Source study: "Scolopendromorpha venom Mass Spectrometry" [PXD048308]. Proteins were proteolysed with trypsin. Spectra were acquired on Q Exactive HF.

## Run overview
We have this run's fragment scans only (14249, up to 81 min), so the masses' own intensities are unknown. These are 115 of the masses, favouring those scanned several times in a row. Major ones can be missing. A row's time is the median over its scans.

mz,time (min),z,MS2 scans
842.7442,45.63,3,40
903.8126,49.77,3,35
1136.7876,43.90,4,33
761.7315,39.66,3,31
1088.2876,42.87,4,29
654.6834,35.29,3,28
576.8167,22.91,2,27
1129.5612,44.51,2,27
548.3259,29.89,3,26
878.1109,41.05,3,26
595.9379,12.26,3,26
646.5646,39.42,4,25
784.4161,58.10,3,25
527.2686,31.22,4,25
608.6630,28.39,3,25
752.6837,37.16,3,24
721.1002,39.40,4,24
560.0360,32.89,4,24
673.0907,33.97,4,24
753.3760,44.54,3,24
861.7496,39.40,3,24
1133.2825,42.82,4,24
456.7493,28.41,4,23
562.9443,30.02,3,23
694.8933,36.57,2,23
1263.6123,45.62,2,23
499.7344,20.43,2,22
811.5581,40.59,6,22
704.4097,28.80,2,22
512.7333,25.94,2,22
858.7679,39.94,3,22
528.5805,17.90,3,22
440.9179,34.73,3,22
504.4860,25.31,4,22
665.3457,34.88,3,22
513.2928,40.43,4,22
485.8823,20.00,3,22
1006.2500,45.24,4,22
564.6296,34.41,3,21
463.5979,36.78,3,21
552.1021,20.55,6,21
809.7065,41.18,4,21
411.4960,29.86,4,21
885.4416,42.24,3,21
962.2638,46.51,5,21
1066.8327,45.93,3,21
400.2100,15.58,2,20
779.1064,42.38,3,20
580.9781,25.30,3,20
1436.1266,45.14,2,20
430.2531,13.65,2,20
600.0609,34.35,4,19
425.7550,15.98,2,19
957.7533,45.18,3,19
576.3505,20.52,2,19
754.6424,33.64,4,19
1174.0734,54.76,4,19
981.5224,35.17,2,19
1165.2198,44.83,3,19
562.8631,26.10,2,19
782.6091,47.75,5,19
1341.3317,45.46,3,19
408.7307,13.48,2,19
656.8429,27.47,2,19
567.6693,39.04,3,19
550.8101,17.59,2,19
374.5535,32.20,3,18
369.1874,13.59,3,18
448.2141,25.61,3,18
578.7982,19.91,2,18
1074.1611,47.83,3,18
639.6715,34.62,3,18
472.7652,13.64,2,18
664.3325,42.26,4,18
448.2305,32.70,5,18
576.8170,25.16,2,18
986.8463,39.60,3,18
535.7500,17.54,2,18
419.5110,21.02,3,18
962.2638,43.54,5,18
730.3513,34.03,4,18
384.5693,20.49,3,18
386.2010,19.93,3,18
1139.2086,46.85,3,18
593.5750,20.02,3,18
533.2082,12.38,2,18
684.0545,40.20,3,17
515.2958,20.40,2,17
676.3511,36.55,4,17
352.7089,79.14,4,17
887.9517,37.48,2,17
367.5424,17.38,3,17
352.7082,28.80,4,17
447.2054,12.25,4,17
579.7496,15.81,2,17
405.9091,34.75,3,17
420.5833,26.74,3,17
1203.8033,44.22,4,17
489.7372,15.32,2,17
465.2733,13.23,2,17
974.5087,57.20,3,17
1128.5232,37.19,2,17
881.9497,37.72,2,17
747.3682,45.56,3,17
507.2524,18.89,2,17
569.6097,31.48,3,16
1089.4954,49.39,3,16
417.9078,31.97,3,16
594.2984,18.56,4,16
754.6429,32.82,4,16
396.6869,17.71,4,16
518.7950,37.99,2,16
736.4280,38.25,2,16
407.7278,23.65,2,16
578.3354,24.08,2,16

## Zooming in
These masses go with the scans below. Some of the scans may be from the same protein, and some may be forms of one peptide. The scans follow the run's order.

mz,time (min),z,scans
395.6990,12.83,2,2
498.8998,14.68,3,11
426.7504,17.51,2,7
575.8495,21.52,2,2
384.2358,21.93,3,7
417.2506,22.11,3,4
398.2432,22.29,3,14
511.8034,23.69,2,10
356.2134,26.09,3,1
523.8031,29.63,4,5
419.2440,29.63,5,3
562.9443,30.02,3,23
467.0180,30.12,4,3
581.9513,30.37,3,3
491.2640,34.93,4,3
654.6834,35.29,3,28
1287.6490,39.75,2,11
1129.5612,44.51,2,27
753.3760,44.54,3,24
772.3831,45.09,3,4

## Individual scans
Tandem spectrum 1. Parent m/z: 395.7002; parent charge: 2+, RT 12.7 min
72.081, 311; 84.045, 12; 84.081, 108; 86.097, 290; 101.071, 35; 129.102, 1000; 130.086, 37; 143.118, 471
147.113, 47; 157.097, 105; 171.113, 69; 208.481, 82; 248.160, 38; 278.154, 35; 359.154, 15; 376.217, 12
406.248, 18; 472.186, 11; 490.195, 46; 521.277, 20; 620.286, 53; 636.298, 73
Proposed peptides:
1) GLDEQTK | 98%
Fragment assignments:
imm(E-H2O): 84.045
imm(K-NH3): 84.081
imm(L/I): 86.097
imm(Q): 101.071
y1-H2O+: 129.102
y1-NH3+: 130.086
a2+: 143.118
y1+: 147.113
b2+: 171.113
y2+: 248.160
internal EQT: 359.154
y3+: 376.217
y5+: 620.286

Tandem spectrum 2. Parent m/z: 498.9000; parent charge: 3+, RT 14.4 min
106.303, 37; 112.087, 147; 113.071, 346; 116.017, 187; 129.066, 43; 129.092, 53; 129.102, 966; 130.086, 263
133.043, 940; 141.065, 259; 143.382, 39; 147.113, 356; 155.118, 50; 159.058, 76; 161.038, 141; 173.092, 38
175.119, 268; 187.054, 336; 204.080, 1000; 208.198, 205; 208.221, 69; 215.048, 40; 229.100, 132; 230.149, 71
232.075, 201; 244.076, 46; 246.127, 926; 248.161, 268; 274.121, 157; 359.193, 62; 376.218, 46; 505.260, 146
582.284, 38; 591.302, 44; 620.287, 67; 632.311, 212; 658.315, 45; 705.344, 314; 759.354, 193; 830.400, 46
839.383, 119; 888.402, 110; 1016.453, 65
Compared with scan 1, this peptide measures about 704.29 Da heavier. Recurring here: that scan's y1+, y2+, y3+ and y5+.
Proposed peptides:
1) C[Carbamidomethyl]ATSERGLDEQTK | 99%
Fragment assignments:
imm(R-NH3): 112.087
y1-H2O+: 129.102
y1-NH3+: 130.086
a1+: 133.043
y1+: 147.113
a2+: 204.080
y2-H2O+: 230.149
b2+: 232.075
y2+: 248.161
y3-NH3+: 359.193
y3+: 376.218
y4+: 505.260
y5+: 620.287
y11++: 632.311

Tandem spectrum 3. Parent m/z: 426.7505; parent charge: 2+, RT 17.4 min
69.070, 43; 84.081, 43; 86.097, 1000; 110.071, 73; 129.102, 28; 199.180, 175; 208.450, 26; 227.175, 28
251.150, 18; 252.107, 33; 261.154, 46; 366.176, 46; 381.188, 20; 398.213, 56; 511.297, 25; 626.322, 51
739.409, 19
Proposed peptides:
1) LLDLHNK | 35%
2) ILDLHNK | 30%
3) ILDIHNK | 30%
These differ only by I and L, which have the same mass.
Fragment assignments, taking the likeliest candidate:
imm(K-NH3): 84.081
imm(L/I): 86.097
imm(H): 110.071
y1-H2O+: 129.102
a2+: 199.180
b2+: 227.175
internal LH: 251.150
internal HN: 252.107
y2+: 261.154
internal DLH: 366.176
y3-NH3+: 381.188
y3+: 398.213
y4+: 511.297
y5+: 626.322
y6+: 739.409

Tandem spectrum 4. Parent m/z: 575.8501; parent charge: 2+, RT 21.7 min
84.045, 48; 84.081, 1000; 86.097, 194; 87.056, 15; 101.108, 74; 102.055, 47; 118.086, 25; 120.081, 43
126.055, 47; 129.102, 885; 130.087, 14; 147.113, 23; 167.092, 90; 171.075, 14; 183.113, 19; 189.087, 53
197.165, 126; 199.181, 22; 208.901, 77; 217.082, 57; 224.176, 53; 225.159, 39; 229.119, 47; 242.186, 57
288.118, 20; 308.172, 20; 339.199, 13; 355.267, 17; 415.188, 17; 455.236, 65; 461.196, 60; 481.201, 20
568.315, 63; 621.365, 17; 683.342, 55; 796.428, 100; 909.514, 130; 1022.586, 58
Proposed peptides:
1) KLILDLH[Carbamidomethyl]NK | 75%
Fragment assignments:
imm(K-NH3): 84.081
imm(L/I): 86.097
imm(N): 87.056
a1+: 101.108
y1-H2O+: 129.102
y1-NH3+: 130.087
y1+: 147.113
b2-H2O+: 224.176
b2-NH3+: 225.159
b2+: 242.186
b3+: 355.267
y3+: 455.236
y4+: 568.315
y5+: 683.342
y6+: 796.428
y7+: 909.514
y8+: 1022.586

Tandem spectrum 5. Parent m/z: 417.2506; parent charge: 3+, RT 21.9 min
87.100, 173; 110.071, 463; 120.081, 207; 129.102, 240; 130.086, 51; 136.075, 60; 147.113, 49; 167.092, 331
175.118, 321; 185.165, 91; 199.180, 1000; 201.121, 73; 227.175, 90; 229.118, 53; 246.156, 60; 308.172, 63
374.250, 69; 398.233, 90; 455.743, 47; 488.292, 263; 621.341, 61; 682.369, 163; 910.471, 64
Proposed peptides:
1) LILDLH[Carbamidomethyl]NKAR | 90%
Fragment assignments:
imm(H): 110.071
y1+: 175.118
a2+: 199.180
internal LD-CO: 201.121
b2+: 227.175
internal LD: 229.118
y2+: 246.156
internal LH[Carbamidomethyl]: 308.172
y3+: 374.250
y6++: 398.233
y7++: 455.743
y4+: 488.292
y5+: 682.369
y7+: 910.471

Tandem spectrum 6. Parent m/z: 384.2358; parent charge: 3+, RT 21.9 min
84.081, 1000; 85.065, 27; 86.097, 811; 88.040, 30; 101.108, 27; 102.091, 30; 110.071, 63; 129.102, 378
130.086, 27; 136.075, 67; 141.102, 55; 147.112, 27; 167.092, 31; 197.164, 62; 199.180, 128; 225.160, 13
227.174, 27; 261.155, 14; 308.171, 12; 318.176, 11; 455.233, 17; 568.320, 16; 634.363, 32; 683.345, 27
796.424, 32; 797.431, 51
Proposed peptides:
1) KLILDLH[Carbamidomethyl]NK | 75%
Fragment assignments:
imm(K-NH3): 84.081
imm(L/I): 86.097
imm(D): 88.040
a1+: 101.108
imm(H): 110.071
y1-H2O+: 129.102
y1-NH3+: 130.086
y1+: 147.112
b2-NH3+: 225.160
y2+: 261.155
y3+: 455.233
y4+: 568.320
y5+: 683.345
y6+: 796.424

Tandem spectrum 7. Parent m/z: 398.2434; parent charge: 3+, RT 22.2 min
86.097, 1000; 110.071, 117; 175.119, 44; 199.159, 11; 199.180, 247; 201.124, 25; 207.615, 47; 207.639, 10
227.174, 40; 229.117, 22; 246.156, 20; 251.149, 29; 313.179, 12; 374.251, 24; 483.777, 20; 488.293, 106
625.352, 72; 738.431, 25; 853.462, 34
Relative to scan 5, the neutral mass is about 57.02 Da lighter. Recurring here: that scan's b2+, y1+, y2+, y3+ and y4+. Moved by the same mass: scan 5's y5+ to 625.352, y7+ to 853.462.
Proposed peptides:
1) LILDLHNKAR | 99%
Fragment assignments:
imm(L/I): 86.097
imm(H): 110.071
y1+: 175.119
a2+: 199.180
internal LD-CO: 201.124
b2+: 227.174
internal LD: 229.117
y2+: 246.156
internal LH: 251.149
y5++: 313.179
y3+: 374.251
y8++: 483.777
y4+: 488.293
y5+: 625.352
y6+: 738.431
y7+: 853.462

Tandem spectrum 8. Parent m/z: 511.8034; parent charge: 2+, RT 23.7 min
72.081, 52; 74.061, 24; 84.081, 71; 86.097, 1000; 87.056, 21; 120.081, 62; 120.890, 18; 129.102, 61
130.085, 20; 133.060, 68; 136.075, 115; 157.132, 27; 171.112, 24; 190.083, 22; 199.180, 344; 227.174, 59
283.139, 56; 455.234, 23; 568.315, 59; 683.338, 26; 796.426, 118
Relative to scan 7, the neutral mass is about 170.12 Da lighter. Shared peaks include that scan's b2+. Moved by the same mass: scan 7's y5+ to 455.234 (y3+ here), y6+ to 568.315 (y4+ here), y7+ to 683.338 (y5+ here).
Proposed peptides:
1) LILDLH[Carbamidomethyl]NK | 75%
Fragment assignments:
imm(K-NH3): 84.081
imm(L/I): 86.097
imm(N): 87.056
y1-H2O+: 129.102
y1-NH3+: 130.085
a2+: 199.180
b2+: 227.174
y3+: 455.234
y4+: 568.315
y5+: 683.338
y6+: 796.426

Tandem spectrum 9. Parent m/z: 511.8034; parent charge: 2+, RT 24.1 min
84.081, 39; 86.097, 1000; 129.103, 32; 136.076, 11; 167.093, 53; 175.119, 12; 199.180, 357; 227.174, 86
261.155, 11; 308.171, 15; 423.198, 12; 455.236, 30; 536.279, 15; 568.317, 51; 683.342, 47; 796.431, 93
Relative to scan 7, the neutral mass is about 170.12 Da lighter. The peaks in common include that scan's b2+. Moved by the same mass: that scan's y5+ to 455.236 (y3+ here), y6+ to 568.317 (y4+ here), y7+ to 683.342 (y5+ here).
Proposed peptides:
1) LILDLH[Carbamidomethyl]NK | 90%
Fragment assignments:
imm(K-NH3): 84.081
imm(L/I): 86.097
y1-H2O+: 129.103
a2+: 199.180
b2+: 227.174
y2+: 261.155
internal LH[Carbamidomethyl]: 308.171
internal DLH[Carbamidomethyl]: 423.198
y3+: 455.236
internal LDLH[Carbamidomethyl]: 536.279
y4+: 568.317
y5+: 683.342
y6+: 796.431

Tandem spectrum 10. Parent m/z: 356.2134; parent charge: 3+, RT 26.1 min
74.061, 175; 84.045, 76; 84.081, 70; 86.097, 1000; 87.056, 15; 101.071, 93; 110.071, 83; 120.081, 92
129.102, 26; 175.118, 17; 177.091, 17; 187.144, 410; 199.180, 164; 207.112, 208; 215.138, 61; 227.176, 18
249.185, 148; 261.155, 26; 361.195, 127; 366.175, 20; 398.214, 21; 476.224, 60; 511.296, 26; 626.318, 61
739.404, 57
Proposed peptides:
1) TLILDLHNK | 99%
Fragment assignments:
y1++: 74.061
imm(K-NH3): 84.081
imm(L/I): 86.097
imm(N): 87.056
imm(H): 110.071
y1-H2O+: 129.102
a2+: 187.144
internal LI-CO: 199.180
b2+: 215.138
internal LI: 227.176
y2+: 261.155
internal DLH: 366.175
y3+: 398.214
y4+: 511.296
y5+: 626.318
y6+: 739.404

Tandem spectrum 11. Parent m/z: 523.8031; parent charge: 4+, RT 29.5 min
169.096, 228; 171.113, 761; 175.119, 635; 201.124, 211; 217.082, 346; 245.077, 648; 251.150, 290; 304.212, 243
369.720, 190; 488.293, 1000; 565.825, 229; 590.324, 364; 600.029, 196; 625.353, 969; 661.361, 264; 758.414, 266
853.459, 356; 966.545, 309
Against scan 7, this peptide measures about 899.47 Da heavier. The peaks in common include that scan's y1+, y4+, y5+ and y7+.
Proposed peptides:
1) GLDEQTKKLILDLHNKAR | 90%
Fragment assignments:
b2+: 171.113
y1+: 175.119
internal DE-CO: 217.082
internal DE: 245.077
internal LH: 251.150
y6++: 369.720
y4+: 488.293
y5+: 625.353
y7+: 853.459
y8+: 966.545

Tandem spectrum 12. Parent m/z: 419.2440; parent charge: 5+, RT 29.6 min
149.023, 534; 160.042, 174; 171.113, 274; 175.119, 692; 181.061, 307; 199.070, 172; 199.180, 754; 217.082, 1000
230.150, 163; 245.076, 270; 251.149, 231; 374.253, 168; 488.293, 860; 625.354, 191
Same neutral mass as scan 11, at another charge and at about the same time. The peaks in common include that scan's b2+, y1+, y4+ and y5+.
Proposed peptides:
1) GLDEQTKKLILDLHNKAR | 90%
Fragment assignments:
b2+: 171.113
y1+: 175.119
y3+: 374.253
y4+: 488.293
y5+: 625.354

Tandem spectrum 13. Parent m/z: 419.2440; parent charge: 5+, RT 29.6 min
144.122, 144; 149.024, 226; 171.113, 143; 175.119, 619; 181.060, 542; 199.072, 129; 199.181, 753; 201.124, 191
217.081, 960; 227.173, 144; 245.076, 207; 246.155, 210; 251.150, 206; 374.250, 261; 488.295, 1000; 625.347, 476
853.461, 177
The same precursor as scan 12 and at about the same time. Shared peaks include that scan's b2+, y1+, y3+, y4+ and y5+.
Proposed peptides:
1) GLDEQTKKLILDLHNKAR | 90%
Fragment assignments:
b2+: 171.113
y1+: 175.119
internal LI-CO: 199.181
internal DE-CO: 217.081
internal LI: 227.173
internal DE: 245.076
y2+: 246.155
internal LH: 251.150
y3+: 374.250
y4+: 488.295
y5+: 625.347
y7+: 853.461

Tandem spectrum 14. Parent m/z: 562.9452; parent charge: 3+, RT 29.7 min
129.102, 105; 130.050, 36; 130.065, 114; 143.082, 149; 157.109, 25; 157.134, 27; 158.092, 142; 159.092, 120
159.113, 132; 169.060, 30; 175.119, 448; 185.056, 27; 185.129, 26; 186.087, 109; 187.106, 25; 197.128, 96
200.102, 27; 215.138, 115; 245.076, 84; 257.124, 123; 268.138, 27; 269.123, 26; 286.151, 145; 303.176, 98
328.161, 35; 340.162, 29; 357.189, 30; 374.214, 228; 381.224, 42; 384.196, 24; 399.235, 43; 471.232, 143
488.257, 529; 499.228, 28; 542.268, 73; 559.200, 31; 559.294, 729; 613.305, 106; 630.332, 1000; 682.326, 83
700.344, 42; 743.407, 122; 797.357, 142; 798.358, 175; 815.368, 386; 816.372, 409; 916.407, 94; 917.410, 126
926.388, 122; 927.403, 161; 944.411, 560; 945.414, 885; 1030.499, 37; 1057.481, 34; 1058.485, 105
Proposed peptides:
1) ELRWDDEIAANAQR | 99%
Fragment assignments:
internal AA: 143.082
y1-H2O+: 157.109
internal IA-CO: 157.134
y1-NH3+: 158.092
imm(W): 159.092
y1+: 175.119
internal IA: 185.129
internal AN: 186.087
internal AQ: 200.102
a2+: 215.138
internal DE: 245.076
internal AAN: 257.124
y2-NH3+: 286.151
y2+: 303.176
internal AANA: 328.161
y3-NH3+: 357.189
y3+: 374.214
b3-H2O+: 381.224
b3+: 399.235
y4-NH3+: 471.232
y4+: 488.257
y5-NH3+: 542.268
y5+: 559.294
y6-NH3+: 613.305
y6+: 630.332
b5-H2O+: 682.326
b5+: 700.344
b6-H2O+: 797.357
b6+: 815.368
b7+: 944.411

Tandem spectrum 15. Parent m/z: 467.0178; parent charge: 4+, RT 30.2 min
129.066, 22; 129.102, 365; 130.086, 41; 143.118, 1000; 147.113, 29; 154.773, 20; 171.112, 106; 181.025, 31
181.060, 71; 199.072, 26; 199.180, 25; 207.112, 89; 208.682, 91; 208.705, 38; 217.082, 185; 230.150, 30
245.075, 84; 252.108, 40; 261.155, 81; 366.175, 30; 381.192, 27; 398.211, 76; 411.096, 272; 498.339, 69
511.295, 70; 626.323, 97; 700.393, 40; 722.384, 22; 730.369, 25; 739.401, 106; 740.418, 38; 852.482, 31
Against scan 11, this peptide measures about 227.14 Da lighter. The peaks in common include scan 11's b2+. Shifted by that mass: scan 11's y4+ to 261.155 (y2+ here), y5+ to 398.211 (y3+ here), y7+ to 626.323 (y5+ here), y8+ to 739.401 (y6+ here).
Proposed peptides:
1) GLDEQTKKLILDLHNK | 99%
Fragment assignments:
y1-H2O+: 129.102
y1-NH3+: 130.086
a2+: 143.118
y1+: 147.113
b2+: 171.112
internal DE-CO: 217.082
internal TK: 230.150
internal DE: 245.075
internal HN: 252.108
y2+: 261.155
internal DLH: 366.175
y3-NH3+: 381.192
y3+: 398.211
y4+: 511.295
y5+: 626.323
y6-NH3+: 722.384
y6+: 739.401
y7+: 852.482

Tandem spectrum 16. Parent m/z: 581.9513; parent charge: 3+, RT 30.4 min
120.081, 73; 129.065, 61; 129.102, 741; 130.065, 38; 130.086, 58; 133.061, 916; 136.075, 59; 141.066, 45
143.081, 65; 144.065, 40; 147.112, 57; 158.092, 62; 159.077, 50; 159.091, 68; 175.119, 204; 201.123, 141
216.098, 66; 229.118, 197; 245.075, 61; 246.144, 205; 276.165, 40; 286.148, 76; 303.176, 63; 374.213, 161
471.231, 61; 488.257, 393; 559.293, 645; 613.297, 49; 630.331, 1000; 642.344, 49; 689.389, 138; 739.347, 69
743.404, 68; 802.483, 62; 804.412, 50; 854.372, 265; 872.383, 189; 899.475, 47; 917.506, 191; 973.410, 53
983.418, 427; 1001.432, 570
Against scan 14, this peptide measures about 57.02 Da heavier. Recurring here: scan 14's y1+, y2+, y3+, y4+, y5+ and y6+. Shifted by that mass: scan 14's b6+ to 872.383, b7+ to 1001.432.
Proposed peptides:
1) [Carbamidomethyl]-ELRWDDEIAANAQR | 50%
2) E[Carbamidomethyl]LRWDDEIAANAQR | 10%
3) ELRWD[Carbamidomethyl]DEIAANAQR | 5%
Localization is not certain.
Fragment assignments, taking the likeliest candidate:
internal AA: 143.081
y1-NH3+: 158.092
a1+: 159.077
imm(W): 159.091
y1+: 175.119
internal DE: 245.075
y2-NH3+: 286.148
y2+: 303.176
y3+: 374.213
y4-NH3+: 471.231
y4+: 488.257
y5+: 559.293
y6-NH3+: 613.297
y6+: 630.331
b4+: 642.344
b5-H2O+: 739.347
y7+: 743.404
b6-H2O+: 854.372
b6+: 872.383
b7-H2O+: 983.418
b7+: 1001.432

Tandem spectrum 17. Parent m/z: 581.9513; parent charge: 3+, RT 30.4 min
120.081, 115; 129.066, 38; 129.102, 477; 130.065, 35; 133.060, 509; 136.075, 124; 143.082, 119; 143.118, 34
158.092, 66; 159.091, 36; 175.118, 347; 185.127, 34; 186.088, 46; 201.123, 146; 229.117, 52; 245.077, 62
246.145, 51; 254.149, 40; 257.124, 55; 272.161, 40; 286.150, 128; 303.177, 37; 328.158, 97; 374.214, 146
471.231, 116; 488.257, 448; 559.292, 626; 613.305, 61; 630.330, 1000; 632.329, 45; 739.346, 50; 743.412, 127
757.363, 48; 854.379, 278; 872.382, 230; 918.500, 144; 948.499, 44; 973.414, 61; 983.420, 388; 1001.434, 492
Proposed peptides:
1) [Carbamidomethyl]-ELRWDDEIAANAQR | 50%
2) ELRWD[Carbamidomethyl]DEIAANAQR | 10%
3) E[Carbamidomethyl]LRWDDEIAANAQR | 10%
Localization is not certain.
Fragment assignments, taking the likeliest candidate:
internal AA: 143.082
y1-NH3+: 158.092
imm(W): 159.091
y1+: 175.118
internal IA: 185.127
internal AN: 186.088
internal DE: 245.077
internal AAN: 257.124
a2+: 272.161
y2-NH3+: 286.150
y2+: 303.177
internal AANA: 328.158
y3+: 374.214
y4-NH3+: 471.231
y4+: 488.257
y5+: 559.292
y6-NH3+: 613.305
y6+: 630.330
b5-H2O+: 739.346
y7+: 743.412
b5+: 757.363
b6-H2O+: 854.379
b6+: 872.382
b7-H2O+: 983.420
b7+: 1001.434

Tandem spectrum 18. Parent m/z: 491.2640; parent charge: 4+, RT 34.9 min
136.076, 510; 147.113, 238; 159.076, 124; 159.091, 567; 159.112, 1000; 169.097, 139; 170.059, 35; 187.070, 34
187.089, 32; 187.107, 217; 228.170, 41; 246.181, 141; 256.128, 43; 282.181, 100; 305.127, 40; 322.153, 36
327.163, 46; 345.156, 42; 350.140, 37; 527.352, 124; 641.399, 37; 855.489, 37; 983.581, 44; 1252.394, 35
Proposed peptides:
1) SVSAWYGEVKDVNPAIVK | 90%
Fragment assignments:
imm(Y): 136.076
y1+: 147.113
internal SA: 159.076
imm(W): 159.091
a2+: 159.112
b2-H2O+: 169.097
internal GE: 187.070
b2+: 187.107
y2-H2O+: 228.170
y2+: 246.181
b3-H2O+: 256.128
internal PAI: 282.181
b4-H2O+: 327.163
internal SAW: 345.156
y5+: 527.352
y6+: 641.399
y8+: 855.489
y9+: 983.581

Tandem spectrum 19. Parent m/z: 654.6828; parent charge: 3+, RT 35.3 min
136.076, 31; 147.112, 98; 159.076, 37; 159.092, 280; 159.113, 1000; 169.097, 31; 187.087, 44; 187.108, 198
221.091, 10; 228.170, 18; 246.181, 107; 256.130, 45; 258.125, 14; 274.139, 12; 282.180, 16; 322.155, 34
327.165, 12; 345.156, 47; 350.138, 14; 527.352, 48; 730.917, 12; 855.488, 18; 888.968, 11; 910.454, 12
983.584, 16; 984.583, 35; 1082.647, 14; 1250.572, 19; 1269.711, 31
The same neutral mass as scan 18, at another charge and at about the same time. Shared peaks include that scan's b2+, y1+, y2+, y5+, y8+ and y9+.
Proposed peptides:
1) SVSAWYGEVKDVNPAIVK | 90%
Fragment assignments:
imm(Y): 136.076
y1+: 147.112
internal SA: 159.076
imm(W): 159.092
a2+: 159.113
b2-H2O+: 169.097
b2+: 187.108
internal YG: 221.091
y2-H2O+: 228.170
y2+: 246.181
b3-H2O+: 256.130
b3+: 274.139
internal PAI: 282.180
b4-H2O+: 327.165
internal SAW: 345.156
y5+: 527.352
y8+: 855.488
y9+: 983.584
y10+: 1082.647

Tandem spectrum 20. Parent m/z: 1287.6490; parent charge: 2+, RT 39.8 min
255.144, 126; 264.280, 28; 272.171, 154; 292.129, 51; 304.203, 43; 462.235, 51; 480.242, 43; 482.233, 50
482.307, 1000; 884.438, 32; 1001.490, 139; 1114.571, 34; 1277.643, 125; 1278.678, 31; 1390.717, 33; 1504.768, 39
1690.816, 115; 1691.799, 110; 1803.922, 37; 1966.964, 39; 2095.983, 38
Proposed peptides:
1) TSKYQYLGENIYIGSYPDPIPR | 99%
Fragment assignments:
y2-NH3+: 255.144
y2+: 272.171
b4-H2O+: 462.235
b4+: 480.242
y4+: 482.307
b7+: 884.438
y9+: 1001.490
y10+: 1114.571
y11+: 1277.643
y12+: 1390.717
y13+: 1504.768
y15+: 1690.816
y16+: 1803.922
y17+: 1966.964

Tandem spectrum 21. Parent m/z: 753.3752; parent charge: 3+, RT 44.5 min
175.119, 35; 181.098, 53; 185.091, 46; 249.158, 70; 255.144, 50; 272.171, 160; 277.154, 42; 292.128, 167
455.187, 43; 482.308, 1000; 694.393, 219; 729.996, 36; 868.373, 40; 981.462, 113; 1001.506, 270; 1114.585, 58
Compared with scan 20, the neutral mass is about 316.18 Da lighter. Recurring here: scan 20's y2+, y4+, y9+ and y10+.
Proposed peptides:
1) YQYLGENIYIGSYPDPIPR | 99%
Fragment assignments:
y1+: 175.119
internal YL-CO: 249.158
y2-NH3+: 255.144
y2+: 272.171
internal YL: 277.154
b2+: 292.128
b3+: 455.187
y4+: 482.308
y6+: 694.393
b7+: 868.373
b8+: 981.462
y9+: 1001.506
y10+: 1114.585

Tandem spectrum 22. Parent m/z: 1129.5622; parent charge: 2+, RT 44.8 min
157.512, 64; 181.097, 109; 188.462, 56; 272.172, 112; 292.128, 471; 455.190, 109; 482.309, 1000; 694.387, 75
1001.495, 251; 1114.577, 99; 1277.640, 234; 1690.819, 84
Same neutral mass as scan 21, in a different charge state and at about the same time. The peaks in common include scan 21's b2+, b3+, y2+, y4+, y6+, y9+ and y10+.
Proposed peptides:
1) YQYLGENIYIGSYPDPIPR | 99%
Fragment assignments:
y2+: 272.172
b2+: 292.128
b3+: 455.190
y4+: 482.309
y6+: 694.387
y9+: 1001.495
y10+: 1114.577
y11+: 1277.640
y15+: 1690.819

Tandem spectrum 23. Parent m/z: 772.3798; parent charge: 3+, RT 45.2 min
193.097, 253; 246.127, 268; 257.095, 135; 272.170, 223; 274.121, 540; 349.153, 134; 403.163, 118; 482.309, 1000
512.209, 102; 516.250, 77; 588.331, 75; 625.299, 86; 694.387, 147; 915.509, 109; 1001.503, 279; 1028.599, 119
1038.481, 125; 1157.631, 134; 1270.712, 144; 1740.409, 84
Proposed peptides:
1) [Carbamidomethyl]-YQYLGENIYIGSYPDPIPR | 40%
Fragment assignments:
a1+: 193.097
y2+: 272.170
b2+: 349.153
y4+: 482.309
b3+: 512.209
b4+: 625.299
y6+: 694.387
y9+: 1001.503
b8+: 1038.481

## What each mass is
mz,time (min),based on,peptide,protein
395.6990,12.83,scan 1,GLDEQTK,Cysteine-rich venom protein (A0A646QI21)
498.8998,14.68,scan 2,C[Carbamidomethyl]ATSERGLDEQTK,Cysteine-rich venom protein (A0A646QI21)
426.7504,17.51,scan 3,LLDLHNK (I or L uncertain),Cysteine-rich venom protein (A0A646QI21)
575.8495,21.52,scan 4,KLILDLH[Carbamidomethyl]NK (uncertain),"Cysteine-rich venom protein (A0A646QI21), if the peptide is right"
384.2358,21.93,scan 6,KLILDLH[Carbamidomethyl]NK (uncertain),"Cysteine-rich venom protein (A0A646QI21), if the peptide is right"
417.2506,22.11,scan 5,LILDLH[Carbamidomethyl]NKAR,Cysteine-rich venom protein (A0A646QI21)
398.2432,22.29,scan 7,LILDLHNKAR,Cysteine-rich venom protein (A0A646QI21)
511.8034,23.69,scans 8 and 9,LILDLH[Carbamidomethyl]NK,Cysteine-rich venom protein (A0A646QI21)
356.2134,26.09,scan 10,TLILDLHNK,a variant or close relative of Cysteine-rich venom protein (A0A646QI21)
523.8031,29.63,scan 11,GLDEQTKKLILDLHNKAR,Cysteine-rich venom protein (A0A646QI21)
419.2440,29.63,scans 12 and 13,GLDEQTKKLILDLHNKAR,Cysteine-rich venom protein (A0A646QI21)
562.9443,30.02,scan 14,ELRWDDEIAANAQR,Cysteine-rich venom protein (A0A646QI21)
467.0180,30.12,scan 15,GLDEQTKKLILDLHNK,Cysteine-rich venom protein (A0A646QI21)
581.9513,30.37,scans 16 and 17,[Carbamidomethyl]-ELRWDDEIAANAQR (uncertain),"Cysteine-rich venom protein (A0A646QI21), if the peptide is right"
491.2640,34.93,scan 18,SVSAWYGEVKDVNPAIVK,a variant or close relative of Cysteine-rich venom protein (A0A646QI21)
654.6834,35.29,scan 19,SVSAWYGEVKDVNPAIVK,a variant or close relative of Cysteine-rich venom protein (A0A646QI21)
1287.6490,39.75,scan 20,TSKYQYLGENIYIGSYPDPIPR,Cysteine-rich venom protein (A0A646QI21)
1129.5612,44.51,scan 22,YQYLGENIYIGSYPDPIPR,Cysteine-rich venom protein (A0A646QI21)
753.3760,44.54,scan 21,YQYLGENIYIGSYPDPIPR,Cysteine-rich venom protein (A0A646QI21)
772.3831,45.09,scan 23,[Carbamidomethyl]-YQYLGENIYIGSYPDPIPR (only a guess),"Cysteine-rich venom protein (A0A646QI21), if the peptide is right"

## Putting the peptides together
- Scans 1, 2, 3, 5, 7, 9, 10, 11, 12, 13, 14, 15, 18, 19, 20, 21 and 22: 12 peptides of Cysteine-rich venom protein (A0A646QI21, Hemiscolopendra marginata) or of its close relatives. Scans 4, 6, 8, 16, 17 and 23 may belong here too.